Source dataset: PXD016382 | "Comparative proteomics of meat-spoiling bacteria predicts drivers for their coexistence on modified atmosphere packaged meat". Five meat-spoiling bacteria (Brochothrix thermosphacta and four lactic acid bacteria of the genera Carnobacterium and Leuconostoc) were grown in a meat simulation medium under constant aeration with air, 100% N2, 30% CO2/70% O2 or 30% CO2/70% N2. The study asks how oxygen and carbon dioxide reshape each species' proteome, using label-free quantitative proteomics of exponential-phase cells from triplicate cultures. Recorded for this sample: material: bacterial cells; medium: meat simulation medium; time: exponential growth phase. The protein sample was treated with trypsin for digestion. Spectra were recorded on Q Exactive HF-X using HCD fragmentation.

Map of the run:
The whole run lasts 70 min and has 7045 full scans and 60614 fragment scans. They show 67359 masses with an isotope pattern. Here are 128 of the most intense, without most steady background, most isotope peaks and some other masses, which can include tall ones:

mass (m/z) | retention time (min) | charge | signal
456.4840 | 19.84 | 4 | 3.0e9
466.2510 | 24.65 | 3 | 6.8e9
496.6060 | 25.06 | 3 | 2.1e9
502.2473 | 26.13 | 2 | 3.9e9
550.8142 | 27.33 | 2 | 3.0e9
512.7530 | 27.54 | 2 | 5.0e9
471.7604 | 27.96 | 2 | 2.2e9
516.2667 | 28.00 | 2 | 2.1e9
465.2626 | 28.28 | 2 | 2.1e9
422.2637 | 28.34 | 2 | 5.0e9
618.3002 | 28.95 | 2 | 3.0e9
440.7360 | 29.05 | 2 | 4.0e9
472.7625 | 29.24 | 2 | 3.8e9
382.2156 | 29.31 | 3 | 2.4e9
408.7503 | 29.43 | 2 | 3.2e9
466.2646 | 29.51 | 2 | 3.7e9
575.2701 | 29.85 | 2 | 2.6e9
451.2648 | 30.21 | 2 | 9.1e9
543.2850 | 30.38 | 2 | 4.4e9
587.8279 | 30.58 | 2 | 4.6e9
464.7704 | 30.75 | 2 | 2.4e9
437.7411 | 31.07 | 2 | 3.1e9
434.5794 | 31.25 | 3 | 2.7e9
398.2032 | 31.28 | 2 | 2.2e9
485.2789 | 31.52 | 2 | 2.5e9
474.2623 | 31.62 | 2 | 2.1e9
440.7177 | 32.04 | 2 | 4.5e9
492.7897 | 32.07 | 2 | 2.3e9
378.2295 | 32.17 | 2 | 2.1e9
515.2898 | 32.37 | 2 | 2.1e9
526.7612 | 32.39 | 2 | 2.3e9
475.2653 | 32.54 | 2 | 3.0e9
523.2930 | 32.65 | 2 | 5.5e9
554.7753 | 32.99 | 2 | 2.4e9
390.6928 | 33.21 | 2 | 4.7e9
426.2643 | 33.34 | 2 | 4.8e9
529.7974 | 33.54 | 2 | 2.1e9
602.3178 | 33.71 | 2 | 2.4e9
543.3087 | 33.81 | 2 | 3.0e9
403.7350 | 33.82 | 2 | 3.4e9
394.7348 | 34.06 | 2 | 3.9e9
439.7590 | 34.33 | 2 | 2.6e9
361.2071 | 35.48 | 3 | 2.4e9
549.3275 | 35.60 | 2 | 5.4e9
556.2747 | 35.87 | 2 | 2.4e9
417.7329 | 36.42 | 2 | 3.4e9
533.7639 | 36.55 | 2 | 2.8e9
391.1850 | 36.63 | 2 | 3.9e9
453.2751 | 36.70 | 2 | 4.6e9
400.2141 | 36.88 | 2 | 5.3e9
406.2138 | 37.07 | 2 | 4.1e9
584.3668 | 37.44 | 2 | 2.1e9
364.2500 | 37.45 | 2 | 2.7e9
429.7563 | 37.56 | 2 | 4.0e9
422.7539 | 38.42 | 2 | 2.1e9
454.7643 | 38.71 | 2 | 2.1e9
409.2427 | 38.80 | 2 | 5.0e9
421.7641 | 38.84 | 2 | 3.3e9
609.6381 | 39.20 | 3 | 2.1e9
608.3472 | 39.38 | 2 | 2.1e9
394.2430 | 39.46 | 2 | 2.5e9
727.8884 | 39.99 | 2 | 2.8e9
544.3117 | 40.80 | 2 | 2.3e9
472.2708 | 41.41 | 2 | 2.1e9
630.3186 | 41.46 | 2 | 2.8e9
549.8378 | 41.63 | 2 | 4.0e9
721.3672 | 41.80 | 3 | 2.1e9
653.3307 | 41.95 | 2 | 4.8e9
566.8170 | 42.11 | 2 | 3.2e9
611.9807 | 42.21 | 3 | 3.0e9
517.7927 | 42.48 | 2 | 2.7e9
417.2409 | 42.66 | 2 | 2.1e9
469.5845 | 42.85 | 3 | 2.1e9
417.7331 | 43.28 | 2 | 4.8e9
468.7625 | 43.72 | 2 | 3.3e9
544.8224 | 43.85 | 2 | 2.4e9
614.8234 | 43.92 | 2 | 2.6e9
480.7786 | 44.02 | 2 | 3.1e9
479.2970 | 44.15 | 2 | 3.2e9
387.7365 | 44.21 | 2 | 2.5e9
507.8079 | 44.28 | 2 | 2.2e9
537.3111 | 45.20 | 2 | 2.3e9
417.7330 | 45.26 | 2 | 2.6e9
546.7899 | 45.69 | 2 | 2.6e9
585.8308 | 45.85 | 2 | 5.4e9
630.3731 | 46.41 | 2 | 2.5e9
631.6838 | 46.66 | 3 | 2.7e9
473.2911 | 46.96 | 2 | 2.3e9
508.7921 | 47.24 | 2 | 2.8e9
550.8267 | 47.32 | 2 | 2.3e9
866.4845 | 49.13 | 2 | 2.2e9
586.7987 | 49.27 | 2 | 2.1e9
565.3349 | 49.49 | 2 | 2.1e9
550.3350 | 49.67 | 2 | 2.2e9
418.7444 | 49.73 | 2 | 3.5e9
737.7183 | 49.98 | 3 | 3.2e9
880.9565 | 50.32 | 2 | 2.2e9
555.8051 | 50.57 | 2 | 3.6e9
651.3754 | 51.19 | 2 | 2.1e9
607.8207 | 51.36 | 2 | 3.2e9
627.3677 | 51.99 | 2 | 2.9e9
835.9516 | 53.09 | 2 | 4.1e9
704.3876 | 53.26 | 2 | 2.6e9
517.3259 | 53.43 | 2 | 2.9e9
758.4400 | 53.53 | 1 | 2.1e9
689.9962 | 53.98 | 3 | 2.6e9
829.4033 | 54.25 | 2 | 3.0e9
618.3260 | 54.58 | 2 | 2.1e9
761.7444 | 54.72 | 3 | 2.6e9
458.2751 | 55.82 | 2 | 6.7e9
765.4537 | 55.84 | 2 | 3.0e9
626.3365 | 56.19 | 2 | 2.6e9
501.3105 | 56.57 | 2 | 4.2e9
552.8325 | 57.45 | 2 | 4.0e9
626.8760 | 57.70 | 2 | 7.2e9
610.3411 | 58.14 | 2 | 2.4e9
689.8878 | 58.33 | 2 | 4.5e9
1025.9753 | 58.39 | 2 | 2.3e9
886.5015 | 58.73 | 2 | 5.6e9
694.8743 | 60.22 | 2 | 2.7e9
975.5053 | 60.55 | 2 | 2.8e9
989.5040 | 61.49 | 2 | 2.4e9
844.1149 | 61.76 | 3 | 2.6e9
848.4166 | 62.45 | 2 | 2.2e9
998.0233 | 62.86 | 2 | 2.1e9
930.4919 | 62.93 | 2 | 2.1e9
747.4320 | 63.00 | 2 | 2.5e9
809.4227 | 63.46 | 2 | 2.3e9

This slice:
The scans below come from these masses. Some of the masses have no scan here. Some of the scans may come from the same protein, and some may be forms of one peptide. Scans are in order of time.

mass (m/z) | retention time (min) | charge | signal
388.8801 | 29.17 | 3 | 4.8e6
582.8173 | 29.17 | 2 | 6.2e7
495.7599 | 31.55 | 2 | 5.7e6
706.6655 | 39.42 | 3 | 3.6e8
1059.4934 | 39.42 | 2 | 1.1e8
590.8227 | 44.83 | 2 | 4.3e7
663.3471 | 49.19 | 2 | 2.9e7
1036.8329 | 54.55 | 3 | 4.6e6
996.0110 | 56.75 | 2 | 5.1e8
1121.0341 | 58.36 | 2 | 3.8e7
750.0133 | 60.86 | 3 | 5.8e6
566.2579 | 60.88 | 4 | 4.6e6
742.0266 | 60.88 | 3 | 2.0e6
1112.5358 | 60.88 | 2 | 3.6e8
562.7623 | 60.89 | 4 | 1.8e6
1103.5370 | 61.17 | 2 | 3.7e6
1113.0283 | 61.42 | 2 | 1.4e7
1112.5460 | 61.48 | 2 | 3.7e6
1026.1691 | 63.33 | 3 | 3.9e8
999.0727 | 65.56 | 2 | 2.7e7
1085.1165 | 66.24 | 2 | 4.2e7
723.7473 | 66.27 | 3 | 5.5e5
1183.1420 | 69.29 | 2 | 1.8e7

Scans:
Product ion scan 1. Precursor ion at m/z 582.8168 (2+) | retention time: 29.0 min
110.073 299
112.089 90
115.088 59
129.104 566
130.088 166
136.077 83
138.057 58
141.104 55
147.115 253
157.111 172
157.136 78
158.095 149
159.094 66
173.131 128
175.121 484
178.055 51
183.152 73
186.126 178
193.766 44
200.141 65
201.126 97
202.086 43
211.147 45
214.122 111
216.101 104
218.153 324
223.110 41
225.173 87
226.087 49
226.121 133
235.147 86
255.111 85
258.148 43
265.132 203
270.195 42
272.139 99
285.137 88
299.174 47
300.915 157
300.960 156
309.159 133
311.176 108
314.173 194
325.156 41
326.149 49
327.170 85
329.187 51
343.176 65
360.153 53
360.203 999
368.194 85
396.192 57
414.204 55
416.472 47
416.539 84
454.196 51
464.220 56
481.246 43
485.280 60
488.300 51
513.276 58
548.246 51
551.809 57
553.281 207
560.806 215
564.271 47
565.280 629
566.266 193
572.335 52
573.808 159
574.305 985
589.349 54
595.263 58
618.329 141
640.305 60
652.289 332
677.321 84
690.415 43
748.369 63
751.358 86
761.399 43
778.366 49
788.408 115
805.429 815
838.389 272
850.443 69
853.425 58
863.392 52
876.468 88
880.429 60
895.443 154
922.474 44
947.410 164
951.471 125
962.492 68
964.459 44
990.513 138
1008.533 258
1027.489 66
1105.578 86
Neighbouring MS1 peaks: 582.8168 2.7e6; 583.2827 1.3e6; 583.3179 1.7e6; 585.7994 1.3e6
Top candidate: RIFATTDANR - very high
Fragment assignments:
R-NH3 immonium: 112.089
y1-H2O: 157.111
y1-NH3: 158.095
y1: 175.121
b2: 270.195
y2-NH3: 272.139
y3-NH3: 343.176
y3: 360.203
b4: 488.300
precursor-H2O++: 573.808
precursor-NH3++: 574.305
b5: 589.349
y6: 677.321
y7: 748.369
b7-NH3: 788.408
b7: 805.429
b8: 876.468
y8: 895.443
b9: 990.513
y9: 1008.533

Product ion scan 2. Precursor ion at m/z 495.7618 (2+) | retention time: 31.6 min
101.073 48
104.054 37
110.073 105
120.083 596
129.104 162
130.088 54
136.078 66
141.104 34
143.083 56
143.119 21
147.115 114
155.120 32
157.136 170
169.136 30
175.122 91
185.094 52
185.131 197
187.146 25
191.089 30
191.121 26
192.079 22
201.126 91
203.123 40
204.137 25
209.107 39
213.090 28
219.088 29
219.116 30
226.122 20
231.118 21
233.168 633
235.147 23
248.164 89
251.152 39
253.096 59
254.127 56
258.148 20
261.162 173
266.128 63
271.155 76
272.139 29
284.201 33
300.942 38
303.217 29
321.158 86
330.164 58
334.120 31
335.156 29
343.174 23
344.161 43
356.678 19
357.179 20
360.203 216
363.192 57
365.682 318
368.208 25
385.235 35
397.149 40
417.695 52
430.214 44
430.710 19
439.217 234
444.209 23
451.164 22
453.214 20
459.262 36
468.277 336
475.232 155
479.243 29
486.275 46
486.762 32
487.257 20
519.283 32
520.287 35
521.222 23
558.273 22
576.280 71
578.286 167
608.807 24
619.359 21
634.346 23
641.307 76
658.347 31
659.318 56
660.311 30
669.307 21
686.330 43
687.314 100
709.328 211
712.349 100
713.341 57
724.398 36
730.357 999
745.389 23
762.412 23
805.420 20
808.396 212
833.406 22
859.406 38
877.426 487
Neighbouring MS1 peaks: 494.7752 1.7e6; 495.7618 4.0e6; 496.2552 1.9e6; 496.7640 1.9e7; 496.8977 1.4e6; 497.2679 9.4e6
Top candidate: IFAT[Dehydrated]TDANR - high
Fragment assignments:
F immonium: 120.083
y1: 175.122
T[Dehydrated]T internal: 185.094
FA-CO internal: 191.121
FA internal: 219.116
a2: 233.168
b2: 261.162
y2-H2O: 271.155
y2-NH3: 272.139
y6-H2O++: 321.158
y6++: 330.164
y3-NH3: 343.174
y7-H2O++: 356.678
y3: 360.203
y7++: 365.682
y8-H2O++: 430.214
y8++: 439.217
y4: 475.232
y5-H2O: 558.273
y5: 576.280
y6-H2O: 641.307
y6: 659.318
y7-H2O: 712.349
y7: 730.357
y8: 877.426

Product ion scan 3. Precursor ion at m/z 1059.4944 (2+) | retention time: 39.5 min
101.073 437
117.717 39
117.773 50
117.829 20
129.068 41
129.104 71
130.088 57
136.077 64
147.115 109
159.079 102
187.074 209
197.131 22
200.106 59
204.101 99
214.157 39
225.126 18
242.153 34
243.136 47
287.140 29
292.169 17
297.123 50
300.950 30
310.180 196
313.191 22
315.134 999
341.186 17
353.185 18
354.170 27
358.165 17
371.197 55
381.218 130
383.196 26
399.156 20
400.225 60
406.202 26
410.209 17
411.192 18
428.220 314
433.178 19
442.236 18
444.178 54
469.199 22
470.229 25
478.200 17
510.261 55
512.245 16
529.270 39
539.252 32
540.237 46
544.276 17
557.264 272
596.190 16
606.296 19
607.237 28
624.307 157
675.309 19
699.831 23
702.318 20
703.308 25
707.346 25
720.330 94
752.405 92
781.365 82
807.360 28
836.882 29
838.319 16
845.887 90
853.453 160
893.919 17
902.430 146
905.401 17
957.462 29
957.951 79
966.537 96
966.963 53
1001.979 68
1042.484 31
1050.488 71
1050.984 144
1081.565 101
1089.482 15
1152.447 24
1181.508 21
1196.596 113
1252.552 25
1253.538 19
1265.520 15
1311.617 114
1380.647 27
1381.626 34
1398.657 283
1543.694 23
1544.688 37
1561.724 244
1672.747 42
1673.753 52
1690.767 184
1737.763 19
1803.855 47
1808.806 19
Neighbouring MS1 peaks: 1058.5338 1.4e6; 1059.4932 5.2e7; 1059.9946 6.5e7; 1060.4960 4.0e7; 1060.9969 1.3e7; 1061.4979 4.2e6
Top candidate: DAQIEYSDDDITKNEAYK - very high
Fragment assignments:
Q immonium: 101.073
y1-H2O: 129.104
y1-NH3: 130.088
Y immonium: 136.077
y1: 147.115
a2: 159.079
b2: 187.074
AQ internal: 200.106
QI-CO internal: 214.157
IE-H2O internal: 225.126
QI internal: 242.153
IE internal: 243.136
a3: 287.140
y2-H2O: 292.169
b3-H2O: 297.123
y2: 310.180
AQI internal: 313.191
b3: 315.134
QIE-H2O internal: 353.185
QIE internal: 371.197
y3: 381.218
a4: 400.225
IEY internal: 406.202
b4-H2O: 410.209
b4-NH3: 411.192
b4: 428.220
AQIE internal: 442.236
NEAY internal: 478.200
y4: 510.261
a5: 529.270
b5-H2O: 539.252
b5-NH3: 540.237
b5: 557.264
y5-H2O: 606.296
y5: 624.307
y12++: 699.831
b6-H2O: 702.318
b6-NH3: 703.308
b6: 720.330
y6: 752.405
y13++: 781.365
b7: 807.360
y14-H2O++: 836.882
y14++: 845.887
y7: 853.453
y15-NH3++: 893.919
y15++: 902.430
y16-H2O++: 957.462
y16-NH3++: 957.951
y8: 966.537
y17++: 1001.979
precursor-H2O++: 1050.488
precursor-NH3++: 1050.984
y9: 1081.565
b10: 1152.447
y10: 1196.596
y11: 1311.617
y12-H2O: 1380.647
y12-NH3: 1381.626
y12: 1398.657
y13-NH3: 1544.688
y13: 1561.724
y14-H2O: 1672.747
y14-NH3: 1673.753
y14: 1690.767
b15: 1737.763
y15: 1803.855
b16: 1808.806

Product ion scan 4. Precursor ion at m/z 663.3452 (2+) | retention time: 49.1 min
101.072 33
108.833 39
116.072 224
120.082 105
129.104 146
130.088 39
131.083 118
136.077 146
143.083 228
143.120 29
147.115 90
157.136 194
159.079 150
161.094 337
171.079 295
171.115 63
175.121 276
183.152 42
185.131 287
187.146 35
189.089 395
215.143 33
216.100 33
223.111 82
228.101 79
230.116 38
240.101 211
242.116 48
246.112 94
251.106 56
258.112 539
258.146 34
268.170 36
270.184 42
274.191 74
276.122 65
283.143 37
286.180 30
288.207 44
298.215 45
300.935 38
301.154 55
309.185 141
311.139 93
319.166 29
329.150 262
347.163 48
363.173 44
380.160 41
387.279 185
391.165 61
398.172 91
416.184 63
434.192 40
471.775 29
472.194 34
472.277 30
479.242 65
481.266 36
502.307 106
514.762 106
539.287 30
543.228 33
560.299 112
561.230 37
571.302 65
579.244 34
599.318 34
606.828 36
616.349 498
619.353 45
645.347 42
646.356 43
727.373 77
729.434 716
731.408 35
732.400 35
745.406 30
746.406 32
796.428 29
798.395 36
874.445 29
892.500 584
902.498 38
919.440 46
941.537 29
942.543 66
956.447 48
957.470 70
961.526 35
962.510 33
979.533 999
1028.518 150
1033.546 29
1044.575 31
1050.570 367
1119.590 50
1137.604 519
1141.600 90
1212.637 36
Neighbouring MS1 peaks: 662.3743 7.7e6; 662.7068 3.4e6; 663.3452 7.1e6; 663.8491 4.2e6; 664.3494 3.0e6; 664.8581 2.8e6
Top candidate: STSASYLNDLVR - very high
Fragment assignments:
SA-CO internal: 131.083
Y immonium: 136.077
SA internal: 159.079
a2: 161.094
b2-H2O: 171.079
y1: 175.121
b2: 189.089
SY-CO internal: 223.111
SAS-H2O internal: 228.101
SAS internal: 246.112
SY internal: 251.106
b3-H2O: 258.112
y2: 274.191
b3: 276.122
a4: 319.166
b4-H2O: 329.150
b4: 347.163
y3: 387.279
b5-H2O: 416.184
b5: 434.192
y8-H2O++: 481.266
y4: 502.307
y10-H2O++: 560.299
b6-H2O: 579.244
y5-NH3: 599.318
y5: 616.349
y6: 729.434
y7: 892.500
y8-H2O: 961.526
y8-NH3: 962.510
y8: 979.533
y9-NH3: 1033.546
y9: 1050.570
y10-H2O: 1119.590
y10: 1137.604

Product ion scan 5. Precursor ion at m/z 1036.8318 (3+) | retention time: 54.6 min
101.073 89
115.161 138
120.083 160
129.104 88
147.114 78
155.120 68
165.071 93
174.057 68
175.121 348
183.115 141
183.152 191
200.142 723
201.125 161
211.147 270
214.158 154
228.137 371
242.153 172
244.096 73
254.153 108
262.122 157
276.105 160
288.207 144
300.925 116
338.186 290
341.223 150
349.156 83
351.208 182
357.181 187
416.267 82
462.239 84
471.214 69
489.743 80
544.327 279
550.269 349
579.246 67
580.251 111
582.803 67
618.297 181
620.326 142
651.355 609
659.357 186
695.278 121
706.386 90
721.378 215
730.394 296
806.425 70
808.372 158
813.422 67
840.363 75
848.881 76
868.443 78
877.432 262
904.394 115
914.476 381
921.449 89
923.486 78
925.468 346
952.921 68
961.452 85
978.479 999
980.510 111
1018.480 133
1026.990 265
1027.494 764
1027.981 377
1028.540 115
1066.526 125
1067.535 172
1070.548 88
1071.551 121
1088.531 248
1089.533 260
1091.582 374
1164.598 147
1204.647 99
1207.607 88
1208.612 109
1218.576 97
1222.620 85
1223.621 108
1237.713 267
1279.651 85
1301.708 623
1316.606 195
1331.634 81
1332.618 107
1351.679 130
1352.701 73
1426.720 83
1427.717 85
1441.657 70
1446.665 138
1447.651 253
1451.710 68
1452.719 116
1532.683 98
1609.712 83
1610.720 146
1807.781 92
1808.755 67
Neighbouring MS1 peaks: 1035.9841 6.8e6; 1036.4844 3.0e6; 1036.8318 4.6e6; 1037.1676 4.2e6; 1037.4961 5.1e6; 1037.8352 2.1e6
Top candidate: NIENFVADHEFSEM[Oxidation]QPLITM[Oxidation]ADQQLR - very high
Fragment assignments:
Q immonium: 101.073
F immonium: 120.083
y1: 175.121
a2: 200.142
b2: 228.137
y2: 288.207
b3: 357.181
y3: 416.267
y8++: 489.743
y4: 544.327
b5: 618.297
y11++: 651.355
y5: 659.357
y12-H2O++: 706.386
y6: 730.394
b14++: 840.363
y7: 877.432
b15++: 904.394
y8-CH4SO: 914.476
b16++: 952.921
y8-NH3: 961.452
y8: 978.479
y10: 1204.647
y11-CH4SO: 1237.713
y11: 1301.708
b11: 1316.606
b13: 1532.683
b15: 1807.781

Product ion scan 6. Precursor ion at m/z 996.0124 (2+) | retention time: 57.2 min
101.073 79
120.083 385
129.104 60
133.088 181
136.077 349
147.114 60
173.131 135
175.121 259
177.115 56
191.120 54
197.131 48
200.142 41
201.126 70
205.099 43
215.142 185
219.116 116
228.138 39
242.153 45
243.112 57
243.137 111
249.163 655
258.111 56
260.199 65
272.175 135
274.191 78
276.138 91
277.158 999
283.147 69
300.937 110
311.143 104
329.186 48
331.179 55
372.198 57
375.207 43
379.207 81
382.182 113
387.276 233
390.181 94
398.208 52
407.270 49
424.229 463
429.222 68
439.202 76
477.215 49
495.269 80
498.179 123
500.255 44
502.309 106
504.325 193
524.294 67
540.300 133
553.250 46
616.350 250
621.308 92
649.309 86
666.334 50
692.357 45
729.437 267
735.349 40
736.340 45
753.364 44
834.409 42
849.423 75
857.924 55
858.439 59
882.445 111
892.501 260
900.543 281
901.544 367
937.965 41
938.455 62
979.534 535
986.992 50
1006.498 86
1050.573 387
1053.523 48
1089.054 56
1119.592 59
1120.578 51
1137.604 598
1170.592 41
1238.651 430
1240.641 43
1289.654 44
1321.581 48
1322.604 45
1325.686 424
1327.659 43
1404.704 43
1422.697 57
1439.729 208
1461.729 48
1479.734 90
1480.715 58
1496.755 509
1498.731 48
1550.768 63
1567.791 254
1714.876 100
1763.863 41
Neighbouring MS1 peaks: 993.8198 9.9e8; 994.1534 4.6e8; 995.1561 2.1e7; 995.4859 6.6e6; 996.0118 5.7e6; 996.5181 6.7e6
Relative to scan 4, the neutral mass is about 665.33 Da heavier. Shared peaks include scan 4's y3, y4, y5, y6, y7, y8, y9 and y10.
Top candidate: IYFAGNSTSASYLNDLVR - very high
Fragment assignments:
F immonium: 120.083
Y immonium: 136.077
y1: 175.121
FA-CO internal: 191.120
LN-CO internal: 200.142
FA internal: 219.116
LN internal: 228.138
AGN internal: 243.112
a2: 249.163
y2: 274.191
FAG internal: 276.138
b2: 277.158
YF-CO internal: 283.147
YF internal: 311.143
YFA internal: 382.182
y3: 387.276
FAGN internal: 390.181
b3: 424.229
YFAG internal: 439.202
b4: 495.269
y4: 502.309
y5: 616.350
b6-NH3: 649.309
b6: 666.334
y6: 729.437
b7-H2O: 735.349
b7-NH3: 736.340
b7: 753.364
y16-NH3++: 849.423
y7: 892.501
y8: 979.534
y9: 1050.573
y10-H2O: 1119.592
y10-NH3: 1120.578
y10: 1137.604
y11: 1238.651
y12: 1325.686
y13-NH3: 1422.697
y13: 1439.729
y14-NH3: 1479.734
y14: 1496.755
y15-NH3: 1550.768
y15: 1567.791
y16: 1714.876

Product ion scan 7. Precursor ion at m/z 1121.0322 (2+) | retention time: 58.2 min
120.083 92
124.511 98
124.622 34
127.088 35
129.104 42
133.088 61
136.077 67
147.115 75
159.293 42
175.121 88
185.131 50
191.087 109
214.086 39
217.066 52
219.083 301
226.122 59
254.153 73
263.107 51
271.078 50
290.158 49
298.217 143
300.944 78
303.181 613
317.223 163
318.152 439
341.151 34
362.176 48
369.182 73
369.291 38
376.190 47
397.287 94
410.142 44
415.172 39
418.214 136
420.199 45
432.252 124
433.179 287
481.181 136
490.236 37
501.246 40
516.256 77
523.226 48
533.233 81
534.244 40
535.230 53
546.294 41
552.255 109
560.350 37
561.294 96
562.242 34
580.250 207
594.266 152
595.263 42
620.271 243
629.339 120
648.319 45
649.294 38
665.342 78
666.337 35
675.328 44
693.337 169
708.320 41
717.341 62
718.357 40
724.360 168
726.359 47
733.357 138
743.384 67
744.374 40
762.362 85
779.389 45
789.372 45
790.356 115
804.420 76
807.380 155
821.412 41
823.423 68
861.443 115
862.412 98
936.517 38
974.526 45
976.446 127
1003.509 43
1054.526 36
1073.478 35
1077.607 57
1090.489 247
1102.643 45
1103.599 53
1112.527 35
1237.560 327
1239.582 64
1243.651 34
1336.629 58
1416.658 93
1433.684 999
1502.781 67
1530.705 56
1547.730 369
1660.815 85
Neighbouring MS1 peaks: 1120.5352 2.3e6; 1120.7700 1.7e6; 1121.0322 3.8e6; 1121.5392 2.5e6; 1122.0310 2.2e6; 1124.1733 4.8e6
Top candidate: M[Oxidation]AVDFLNPVFNNELSDDQR via the M+1 peak - very high
Fragment assignments:
F immonium: 120.083
y1: 175.121
a2: 191.087
b2: 219.083
b3-CH4SO: 254.153
DF internal: 263.107
a3: 290.158
y2: 303.181
b3: 318.152
VDF internal: 362.176
b4-CH4SO: 369.182
DFL internal: 376.190
b4-H2O: 415.172
y3: 418.214
b4: 433.179
DFLN internal: 490.236
b5-CH4SO: 516.256
y4: 533.233
a5: 552.255
b5-H2O: 562.242
b5: 580.250
y5: 620.271
b6-CH4SO: 629.339
a6: 665.342
b6-H2O: 675.328
b6: 693.337
y12++: 717.341
y6: 733.357
b7-CH4SO: 743.384
a7: 779.389
b7-H2O: 789.372
b7-NH3: 790.356
b7: 807.380
y8: 976.446
b9: 1003.509
y9: 1090.489
y10: 1237.560
y11: 1336.629
y12-NH3: 1416.658
y12: 1433.684
y13-NH3: 1530.705
y13: 1547.730
y14: 1660.815

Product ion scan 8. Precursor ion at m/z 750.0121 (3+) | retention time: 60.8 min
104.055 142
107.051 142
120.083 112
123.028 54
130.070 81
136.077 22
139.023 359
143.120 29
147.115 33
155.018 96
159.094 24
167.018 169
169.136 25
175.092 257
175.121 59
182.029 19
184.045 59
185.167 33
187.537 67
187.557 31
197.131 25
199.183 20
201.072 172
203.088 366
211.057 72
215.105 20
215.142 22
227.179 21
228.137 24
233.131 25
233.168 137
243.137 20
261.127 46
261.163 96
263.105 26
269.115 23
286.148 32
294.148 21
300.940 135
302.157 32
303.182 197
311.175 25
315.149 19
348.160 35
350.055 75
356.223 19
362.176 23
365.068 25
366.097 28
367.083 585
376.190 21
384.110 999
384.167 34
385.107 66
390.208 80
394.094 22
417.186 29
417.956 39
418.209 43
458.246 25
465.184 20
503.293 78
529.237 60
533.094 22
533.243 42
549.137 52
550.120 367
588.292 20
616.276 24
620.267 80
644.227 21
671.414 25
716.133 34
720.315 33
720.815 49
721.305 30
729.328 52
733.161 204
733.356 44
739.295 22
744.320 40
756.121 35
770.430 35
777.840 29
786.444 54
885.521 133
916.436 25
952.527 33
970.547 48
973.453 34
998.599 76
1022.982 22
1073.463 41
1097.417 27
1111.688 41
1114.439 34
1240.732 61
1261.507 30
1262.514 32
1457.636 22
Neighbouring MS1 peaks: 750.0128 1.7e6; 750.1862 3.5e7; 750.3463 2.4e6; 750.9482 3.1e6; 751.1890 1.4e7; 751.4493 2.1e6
Top candidate: MAVDFLNPVFNNELSDDQR with an aluminium ion in place of three protons (+23.958 Da); the site is not settled - high
Fragment assignments:
M immonium: 104.055
F immonium: 120.083
a2: 175.092
y1: 175.121
b2: 203.088
b3: 302.157
y2: 303.182
NPV internal: 311.175
VDF internal: 362.176
DFL internal: 376.190
b4: 417.186
y3: 418.209
NPVF internal: 458.246
y4: 533.243
y5: 620.267
y12-H2O++: 720.315
y12-NH3++: 720.815
y12++: 729.328
y6: 733.356
y13-NH3++: 777.840
y15++: 916.436
y9-NH3: 1097.417
y9: 1114.439
y10: 1261.507
y10 M+1: 1262.514
y12: 1457.636

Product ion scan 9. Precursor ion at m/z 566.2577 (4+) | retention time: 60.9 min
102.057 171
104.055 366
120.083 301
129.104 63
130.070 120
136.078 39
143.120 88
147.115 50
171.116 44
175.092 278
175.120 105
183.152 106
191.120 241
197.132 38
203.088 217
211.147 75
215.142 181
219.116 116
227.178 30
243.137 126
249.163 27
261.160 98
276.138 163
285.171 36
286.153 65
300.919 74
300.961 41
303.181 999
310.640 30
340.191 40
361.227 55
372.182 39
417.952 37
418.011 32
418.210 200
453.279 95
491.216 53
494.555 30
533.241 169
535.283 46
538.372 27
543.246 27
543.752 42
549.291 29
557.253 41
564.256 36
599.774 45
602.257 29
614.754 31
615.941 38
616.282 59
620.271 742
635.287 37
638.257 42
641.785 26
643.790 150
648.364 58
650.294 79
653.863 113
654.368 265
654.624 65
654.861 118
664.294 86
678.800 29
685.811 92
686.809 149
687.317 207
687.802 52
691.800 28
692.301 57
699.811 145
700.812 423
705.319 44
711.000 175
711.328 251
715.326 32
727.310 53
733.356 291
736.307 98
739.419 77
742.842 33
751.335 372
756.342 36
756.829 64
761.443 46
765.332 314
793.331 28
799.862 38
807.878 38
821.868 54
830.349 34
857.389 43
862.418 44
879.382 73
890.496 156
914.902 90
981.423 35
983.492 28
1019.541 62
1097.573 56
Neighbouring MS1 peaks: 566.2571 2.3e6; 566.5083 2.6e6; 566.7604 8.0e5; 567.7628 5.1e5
Relative to scan 8, this peptide measures about 13.99 Da heavier. Recurring here: that scan's b2, y1, y2, y3, y4, y5 and y6.
Top candidate: MAVDFLNPVFNNELSDDQR plus a calcium ion in place of two protons (+37.947 Da), site not determined - high
Fragment assignments:
M immonium: 104.055
F immonium: 120.083
a2: 175.092
y1: 175.120
b2: 203.088
y2-H2O: 285.171
y2-NH3: 286.153
y2: 303.181
y5++: 310.640
y3: 418.210
y4: 533.241
b5: 564.256
y5-H2O: 602.257
y5: 620.271
y10++: 638.257
y12-H2O++: 727.310
y6: 733.356
y15-NH3++: 914.902

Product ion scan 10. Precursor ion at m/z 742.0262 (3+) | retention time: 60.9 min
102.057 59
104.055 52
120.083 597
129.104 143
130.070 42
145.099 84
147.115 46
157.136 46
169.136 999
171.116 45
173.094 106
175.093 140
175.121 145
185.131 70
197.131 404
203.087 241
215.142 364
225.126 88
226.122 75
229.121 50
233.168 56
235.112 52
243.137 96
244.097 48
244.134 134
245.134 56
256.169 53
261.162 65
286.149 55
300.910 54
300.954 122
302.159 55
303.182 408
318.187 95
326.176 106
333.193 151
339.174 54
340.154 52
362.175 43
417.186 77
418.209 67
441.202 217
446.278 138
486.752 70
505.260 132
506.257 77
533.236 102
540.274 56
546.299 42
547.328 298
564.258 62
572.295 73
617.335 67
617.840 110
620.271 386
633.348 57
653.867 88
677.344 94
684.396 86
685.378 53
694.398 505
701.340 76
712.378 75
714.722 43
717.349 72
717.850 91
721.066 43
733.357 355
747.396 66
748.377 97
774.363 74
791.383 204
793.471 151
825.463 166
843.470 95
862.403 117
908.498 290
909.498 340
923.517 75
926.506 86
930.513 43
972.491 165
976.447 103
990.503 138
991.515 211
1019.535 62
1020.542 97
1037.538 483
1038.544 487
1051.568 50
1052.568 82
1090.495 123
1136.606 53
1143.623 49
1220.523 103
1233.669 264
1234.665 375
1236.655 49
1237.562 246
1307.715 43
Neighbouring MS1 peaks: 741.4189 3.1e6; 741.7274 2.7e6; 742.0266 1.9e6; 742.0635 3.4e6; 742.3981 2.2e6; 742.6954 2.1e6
Relative to scan 8, this peptide measures about 23.96 Da lighter. Recurring here: that scan's b3, b4, y1, y2, y3, y4, y5 and y6. Shifted by that mass, divided by the ion's charge: that scan's y9 to 1090.495, y10 to 1237.562, y12++ to 717.349.
Top candidate: MAVDFLNPVFNNELSDDQR - very high
Fragment assignments:
E immonium: 102.057
M immonium: 104.055
F immonium: 120.083
a2: 175.093
y1: 175.121
b2: 203.087
b3: 302.159
y2: 303.182
VDF internal: 362.175
b4: 417.186
y3: 418.209
y4: 533.236
b5: 564.258
y5: 620.271
b6: 677.344
PVFNNE internal: 701.340
y12++: 717.349
y12++ M+1: 717.850
y6: 733.357
y13++: 774.363
b7: 791.383
y7: 862.403
y8: 976.447
y9: 1090.495
y10-NH3: 1220.523
y10: 1237.562

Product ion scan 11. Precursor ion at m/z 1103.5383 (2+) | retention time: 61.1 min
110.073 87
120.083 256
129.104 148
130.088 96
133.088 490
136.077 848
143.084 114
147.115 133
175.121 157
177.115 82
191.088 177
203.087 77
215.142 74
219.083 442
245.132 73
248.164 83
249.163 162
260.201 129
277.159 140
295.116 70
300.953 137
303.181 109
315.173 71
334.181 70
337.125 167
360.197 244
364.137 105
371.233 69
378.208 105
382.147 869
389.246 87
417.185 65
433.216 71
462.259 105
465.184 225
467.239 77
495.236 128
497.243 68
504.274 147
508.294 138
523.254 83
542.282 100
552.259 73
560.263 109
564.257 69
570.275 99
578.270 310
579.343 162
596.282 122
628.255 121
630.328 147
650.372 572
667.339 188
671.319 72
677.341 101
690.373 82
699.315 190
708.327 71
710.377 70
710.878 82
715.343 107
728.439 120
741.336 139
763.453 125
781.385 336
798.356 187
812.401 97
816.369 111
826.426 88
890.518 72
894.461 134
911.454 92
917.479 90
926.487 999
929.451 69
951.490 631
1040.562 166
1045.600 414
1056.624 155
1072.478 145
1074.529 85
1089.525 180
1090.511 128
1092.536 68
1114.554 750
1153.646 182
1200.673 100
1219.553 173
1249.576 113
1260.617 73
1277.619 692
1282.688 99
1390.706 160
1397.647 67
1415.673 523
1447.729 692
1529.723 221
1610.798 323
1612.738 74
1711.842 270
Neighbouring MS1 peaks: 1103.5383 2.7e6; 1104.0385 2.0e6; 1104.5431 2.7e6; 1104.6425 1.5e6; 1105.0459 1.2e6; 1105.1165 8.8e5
Top candidate: MAVDFLNPVFNNELSD[Dehydrated]DQR - very low; MAVDFLNPVFNNELSDD[Dehydrated]QR - very low; MAVDFLNPVFNNELS[Dehydrated]DDQR - very low
Fragment assignments (best match):
F immonium: 120.083
y1: 175.121
b2: 203.087
y2: 303.181
b4: 417.185
b5: 564.257
b6: 677.341
y6: 715.343
y9: 1072.478
y10: 1219.553
y12: 1415.673
y13: 1529.723

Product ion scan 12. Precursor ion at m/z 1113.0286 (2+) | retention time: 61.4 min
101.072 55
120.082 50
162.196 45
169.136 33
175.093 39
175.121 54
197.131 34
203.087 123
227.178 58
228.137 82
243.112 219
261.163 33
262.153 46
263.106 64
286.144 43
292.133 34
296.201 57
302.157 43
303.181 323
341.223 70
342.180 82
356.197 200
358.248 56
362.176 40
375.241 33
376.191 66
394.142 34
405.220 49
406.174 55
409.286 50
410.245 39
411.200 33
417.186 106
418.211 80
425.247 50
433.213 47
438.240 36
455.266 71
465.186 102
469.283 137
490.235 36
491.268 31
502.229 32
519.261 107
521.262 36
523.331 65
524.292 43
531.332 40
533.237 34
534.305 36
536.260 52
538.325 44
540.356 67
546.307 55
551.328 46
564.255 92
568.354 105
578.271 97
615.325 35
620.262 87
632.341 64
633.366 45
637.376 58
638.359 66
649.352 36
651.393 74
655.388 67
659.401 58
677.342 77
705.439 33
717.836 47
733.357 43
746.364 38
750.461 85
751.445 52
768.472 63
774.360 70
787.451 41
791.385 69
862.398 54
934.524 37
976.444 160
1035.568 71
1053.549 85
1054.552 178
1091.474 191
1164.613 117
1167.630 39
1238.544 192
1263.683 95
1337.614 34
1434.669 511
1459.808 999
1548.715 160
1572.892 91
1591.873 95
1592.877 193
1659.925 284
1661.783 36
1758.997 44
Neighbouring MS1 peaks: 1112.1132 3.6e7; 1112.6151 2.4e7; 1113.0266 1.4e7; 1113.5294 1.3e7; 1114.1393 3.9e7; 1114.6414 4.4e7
Against scan 10, this peptide measures about 0.99 Da heavier. Recurring here: scan 10's b7, y1, y2, y3, y4, y6, y7 and y8. Moved by the same mass, divided by the ion's charge: that scan's y9 to 1091.474, y10 to 1238.544, y12++ to 717.836.
Top candidate: MAVDFLNPVFN[Deamidated]NELSDDQR - very high
Fragment assignments:
Q immonium: 101.072
F immonium: 120.082
a2: 175.093
y1: 175.121
b2: 203.087
AVD internal: 286.144
b3: 302.157
y2: 303.181
VDF internal: 362.176
DFL internal: 376.191
b4: 417.186
y3: 418.211
AVDF internal: 433.213
DFLN internal: 490.235
y4: 533.237
a5: 536.260
b5: 564.255
b6: 677.342
y12++: 717.836
y6: 733.357
b7-NH3: 774.360
b7: 791.385
y7: 862.398
y8: 976.444
y9: 1091.474
y10: 1238.544
y11: 1337.614
y12: 1434.669
y13: 1548.715
y14: 1661.783

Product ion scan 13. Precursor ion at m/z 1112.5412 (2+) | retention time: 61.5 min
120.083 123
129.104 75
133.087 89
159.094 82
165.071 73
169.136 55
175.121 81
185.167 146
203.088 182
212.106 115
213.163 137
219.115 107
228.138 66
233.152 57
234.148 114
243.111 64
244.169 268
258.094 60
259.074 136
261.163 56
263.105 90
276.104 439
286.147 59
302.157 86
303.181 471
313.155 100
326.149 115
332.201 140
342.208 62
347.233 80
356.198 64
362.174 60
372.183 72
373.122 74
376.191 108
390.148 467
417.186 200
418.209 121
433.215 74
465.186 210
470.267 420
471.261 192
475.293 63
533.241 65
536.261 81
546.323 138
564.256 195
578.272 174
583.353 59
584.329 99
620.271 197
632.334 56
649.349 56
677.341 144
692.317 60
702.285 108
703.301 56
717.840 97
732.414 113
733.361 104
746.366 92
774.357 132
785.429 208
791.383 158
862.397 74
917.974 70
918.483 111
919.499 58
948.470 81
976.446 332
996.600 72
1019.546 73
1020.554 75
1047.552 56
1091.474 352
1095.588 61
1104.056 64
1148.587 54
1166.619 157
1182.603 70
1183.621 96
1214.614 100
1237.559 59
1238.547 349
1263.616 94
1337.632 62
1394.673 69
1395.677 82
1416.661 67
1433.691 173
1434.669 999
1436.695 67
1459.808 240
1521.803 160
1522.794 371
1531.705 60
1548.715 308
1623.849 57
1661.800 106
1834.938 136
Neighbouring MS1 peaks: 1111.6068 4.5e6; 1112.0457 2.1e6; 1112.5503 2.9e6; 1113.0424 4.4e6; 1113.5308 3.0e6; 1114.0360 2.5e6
The same neutral mass as scan 10, at another charge. Recurring here: that scan's y2, y3, y4, y5, y6, y7, y8 and y10.
Top candidate: MAVDFLNPVFNNELSDDQR - very high
Fragment assignments:
F immonium: 120.083
y1: 175.121
b2: 203.088
b3: 302.157
y2: 303.181
VDF internal: 362.174
DFL internal: 376.191
b4: 417.186
y3: 418.209
AVDF internal: 433.215
y4: 533.241
a5: 536.261
b5: 564.256
y5: 620.271
a6: 649.349
b6: 677.341
y6: 733.361
b7: 791.383
y7: 862.397
y8: 976.446
y10: 1237.559
y12-NH3: 1416.661
y12: 1433.691

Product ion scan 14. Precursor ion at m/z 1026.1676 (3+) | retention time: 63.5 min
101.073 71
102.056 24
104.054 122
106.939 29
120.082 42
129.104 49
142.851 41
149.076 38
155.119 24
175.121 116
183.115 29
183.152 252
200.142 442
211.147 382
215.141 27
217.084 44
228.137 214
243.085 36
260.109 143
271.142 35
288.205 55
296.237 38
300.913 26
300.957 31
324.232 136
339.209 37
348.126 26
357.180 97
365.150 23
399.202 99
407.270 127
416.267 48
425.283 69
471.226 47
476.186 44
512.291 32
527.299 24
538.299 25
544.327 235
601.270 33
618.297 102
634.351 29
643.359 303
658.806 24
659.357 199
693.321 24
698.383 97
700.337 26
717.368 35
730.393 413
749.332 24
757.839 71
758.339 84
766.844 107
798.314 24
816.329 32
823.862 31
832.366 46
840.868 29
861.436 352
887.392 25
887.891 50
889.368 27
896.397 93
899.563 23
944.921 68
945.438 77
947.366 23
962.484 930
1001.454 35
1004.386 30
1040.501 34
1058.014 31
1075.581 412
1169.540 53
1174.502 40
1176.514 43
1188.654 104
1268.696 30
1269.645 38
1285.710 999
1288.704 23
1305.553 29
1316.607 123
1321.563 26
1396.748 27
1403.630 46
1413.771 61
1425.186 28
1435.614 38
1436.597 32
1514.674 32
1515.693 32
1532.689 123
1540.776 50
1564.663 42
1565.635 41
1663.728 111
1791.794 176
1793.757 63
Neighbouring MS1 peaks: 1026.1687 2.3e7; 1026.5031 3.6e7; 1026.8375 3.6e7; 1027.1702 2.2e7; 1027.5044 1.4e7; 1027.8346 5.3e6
Relative to scan 5, the neutral mass is about 31.99 Da lighter. The peaks in common include scan 5's b11, b13, y1, y2, y3, y4, y5 and y6.
Top candidate: NIENFVADHEFSEMQPLITMADQQLR - very high
Fragment assignments:
Q immonium: 101.073
E immonium: 102.056
M immonium: 104.054
F immonium: 120.082
y1: 175.121
PL-CO internal: 183.152
a2: 200.142
PL internal: 211.147
IT internal: 215.141
SE internal: 217.084
b2: 228.137
MQ internal: 260.109
y2: 288.205
PLI internal: 324.232
QPL internal: 339.209
SEM internal: 348.126
b3: 357.180
y3: 416.267
PLIT internal: 425.283
b4: 471.226
SEMQ internal: 476.186
y4-NH3: 527.299
y4: 544.327
b5-NH3: 601.270
b5: 618.297
y11-H2O++: 634.351
y11++: 643.359
b11++: 658.806
y5: 659.357
b12-H2O++: 693.321
y12-H2O++: 698.383
b6-NH3: 700.337
b6: 717.368
y6: 730.393
b13-H2O++: 757.839
b13-NH3++: 758.339
b13++: 766.844
b14++: 832.366
y7: 861.436
b15-H2O++: 887.392
b15-NH3++: 887.891
b15++: 896.397
b16++: 944.921
y8: 962.484
b9: 1040.501
b18++: 1058.014
b10: 1169.540
y10: 1188.654
y11: 1285.710
b11: 1316.607
y12-NH3: 1396.748
b12: 1403.630
y12: 1413.771
y24++: 1425.186
b13-H2O: 1514.674
b13: 1532.689
b14: 1663.728
b15: 1791.794

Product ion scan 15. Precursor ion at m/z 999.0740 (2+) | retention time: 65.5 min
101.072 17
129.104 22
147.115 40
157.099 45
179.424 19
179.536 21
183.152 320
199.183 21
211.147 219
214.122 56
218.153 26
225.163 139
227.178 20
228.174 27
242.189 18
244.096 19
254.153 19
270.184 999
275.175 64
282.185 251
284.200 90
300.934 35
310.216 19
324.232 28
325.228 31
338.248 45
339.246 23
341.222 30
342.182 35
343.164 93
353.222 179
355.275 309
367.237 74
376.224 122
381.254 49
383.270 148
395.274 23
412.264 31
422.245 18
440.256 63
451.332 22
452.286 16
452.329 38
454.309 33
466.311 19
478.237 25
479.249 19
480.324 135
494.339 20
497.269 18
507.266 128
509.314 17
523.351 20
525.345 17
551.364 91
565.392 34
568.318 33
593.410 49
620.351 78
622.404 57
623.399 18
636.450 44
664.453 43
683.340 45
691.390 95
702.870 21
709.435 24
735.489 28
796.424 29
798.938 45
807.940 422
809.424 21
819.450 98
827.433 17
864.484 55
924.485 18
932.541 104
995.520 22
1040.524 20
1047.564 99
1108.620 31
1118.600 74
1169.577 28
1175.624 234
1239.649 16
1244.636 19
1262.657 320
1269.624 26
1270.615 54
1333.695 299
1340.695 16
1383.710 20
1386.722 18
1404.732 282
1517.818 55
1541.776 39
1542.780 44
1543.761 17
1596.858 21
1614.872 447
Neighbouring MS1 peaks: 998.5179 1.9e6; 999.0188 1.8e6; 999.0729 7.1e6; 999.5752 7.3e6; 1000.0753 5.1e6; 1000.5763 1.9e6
Top candidate: VGLLPIAASGADIQALMTGAK - very high
Fragment assignments:
Q immonium: 101.072
a2: 129.104
y1: 147.115
b2: 157.099
LP-CO internal: 183.152
LL-CO internal: 199.183
LP internal: 211.147
y2: 218.153
LL internal: 227.178
a3: 242.189
GAD internal: 244.096
b3: 270.184
y3: 275.175
PIA internal: 282.185
GLL internal: 284.200
LLP internal: 324.232
PIAA internal: 353.222
a4: 355.275
y4: 376.224
GLLP internal: 381.254
b4: 383.270
PIAAS internal: 440.256
a5: 452.329
b5: 480.324
y5: 507.266
b6: 593.410
y6: 620.351
a7: 636.450
b7: 664.453
y7: 691.390
y15++: 702.870
b8: 735.489
y17-H2O++: 798.938
y17++: 807.940
y8: 819.450
y18++: 864.484
y9: 932.541
y10: 1047.564
y11: 1118.600
y12: 1175.624
y13-H2O: 1244.636
y13: 1262.657
y14: 1333.695
y15-H2O: 1386.722
y15: 1404.732
y16: 1517.818
y17-H2O: 1596.858
y17: 1614.872

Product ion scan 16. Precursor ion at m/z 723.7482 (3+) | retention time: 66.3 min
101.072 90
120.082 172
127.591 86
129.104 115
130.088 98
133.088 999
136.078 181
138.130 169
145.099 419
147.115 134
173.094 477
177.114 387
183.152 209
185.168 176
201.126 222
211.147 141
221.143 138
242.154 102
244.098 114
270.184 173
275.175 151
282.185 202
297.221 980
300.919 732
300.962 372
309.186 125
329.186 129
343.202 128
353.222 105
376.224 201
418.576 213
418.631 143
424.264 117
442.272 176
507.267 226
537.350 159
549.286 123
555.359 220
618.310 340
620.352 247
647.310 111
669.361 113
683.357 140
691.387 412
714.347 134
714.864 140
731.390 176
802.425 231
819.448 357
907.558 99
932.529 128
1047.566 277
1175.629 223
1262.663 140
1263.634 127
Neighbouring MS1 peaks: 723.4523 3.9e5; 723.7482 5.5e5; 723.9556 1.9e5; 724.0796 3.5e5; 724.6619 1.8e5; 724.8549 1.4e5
Against scan 15, the neutral mass is about 172.09 Da heavier. Recurring here: that scan's y5, y6, y7, y8, y9, y10, y12 and y13. Shifted by that mass: scan 15's b2 to 329.186 (b4 here), b3 to 442.272 (b5 here), b4 to 555.359 (b6 here).
Top candidate: TAVGLLPIAASGADIQALMTGAK - very high
Fragment assignments:
Q immonium: 101.072
y1-H2O: 129.104
y1-NH3: 130.088
a2: 145.099
y1: 147.115
b2: 173.094
y2-NH3: 201.126
GAD internal: 244.098
VGL internal: 270.184
y3: 275.175
PIA internal: 282.185
b4: 329.186
IAAS internal: 343.202
PIAA internal: 353.222
y4: 376.224
b5-H2O: 424.264
b5: 442.272
y5: 507.267
b6-H2O: 537.350
b6: 555.359
y6: 620.352
y7: 691.387
y8-NH3: 802.425
y8: 819.448
y9: 932.529
y10: 1047.566
y12: 1175.629
y13: 1262.663

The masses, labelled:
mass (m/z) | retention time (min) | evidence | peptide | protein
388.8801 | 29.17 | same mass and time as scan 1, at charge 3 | RIFATTDANR | pgi
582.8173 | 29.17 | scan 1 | RIFATTDANR | pgi
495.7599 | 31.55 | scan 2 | IFAT[Dehydrated]TDANR | pgi
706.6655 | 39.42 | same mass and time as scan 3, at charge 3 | DAQIEYSDDDITKNEAYK | pgi
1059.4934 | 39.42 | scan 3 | DAQIEYSDDDITKNEAYK | pgi
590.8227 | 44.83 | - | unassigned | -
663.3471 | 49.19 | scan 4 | STSASYLNDLVR | pgi
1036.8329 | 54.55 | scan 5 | NIENFVADHEFSEM[Oxidation]QPLITM[Oxidation]ADQQLR | pgi
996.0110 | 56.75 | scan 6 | IYFAGNSTSASYLNDLVR | pgi
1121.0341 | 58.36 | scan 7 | M[Oxidation]AVDFLNPVFNNELSDDQR via the M+1 peak | pgi
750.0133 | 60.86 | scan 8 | MAVDFLNPVFNNELSDDQR and an aluminium ion in place of three protons (+23.958 Da), position not fixed by the fragments | pgi
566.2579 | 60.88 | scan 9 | MAVDFLNPVFNNELSDDQR, carrying a calcium ion in place of two protons (+37.947 Da) at an undetermined site | pgi
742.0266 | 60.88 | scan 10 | MAVDFLNPVFNNELSDDQR | pgi
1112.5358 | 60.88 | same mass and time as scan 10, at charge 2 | MAVDFLNPVFNNELSDDQR | pgi
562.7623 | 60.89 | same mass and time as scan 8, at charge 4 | MAVDFLNPVFNNELSDDQR and an aluminium ion in place of three protons (+23.958 Da), position not fixed by the fragments | pgi
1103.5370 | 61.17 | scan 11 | MAVDFLNPVFNNELSD[Dehydrated]DQR (only a guess) | pgi, if the peptide is right
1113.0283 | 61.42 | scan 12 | MAVDFLNPVFN[Deamidated]NELSDDQR | pgi
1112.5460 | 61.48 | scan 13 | MAVDFLNPVFNNELSDDQR | pgi
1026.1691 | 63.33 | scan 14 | NIENFVADHEFSEMQPLITMADQQLR | pgi
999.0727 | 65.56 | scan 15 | VGLLPIAASGADIQALMTGAK | pgi
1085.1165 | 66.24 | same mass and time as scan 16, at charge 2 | TAVGLLPIAASGADIQALMTGAK | pgi
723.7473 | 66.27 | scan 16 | TAVGLLPIAASGADIQALMTGAK | pgi
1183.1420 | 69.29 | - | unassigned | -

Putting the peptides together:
- Scans 1, 2, 3, 4, 5, 6, 7, 8, 9, 10, 12, 13, 14, 15 and 16: 9 peptides of Glucose-6-phosphate isomerase (pgi, A0A9Q3XVR7). These scans cover residues 10-35, 90-108, 113-130, 174-183 and 212-252 of its 450 residues. Scan 11 may belong here too.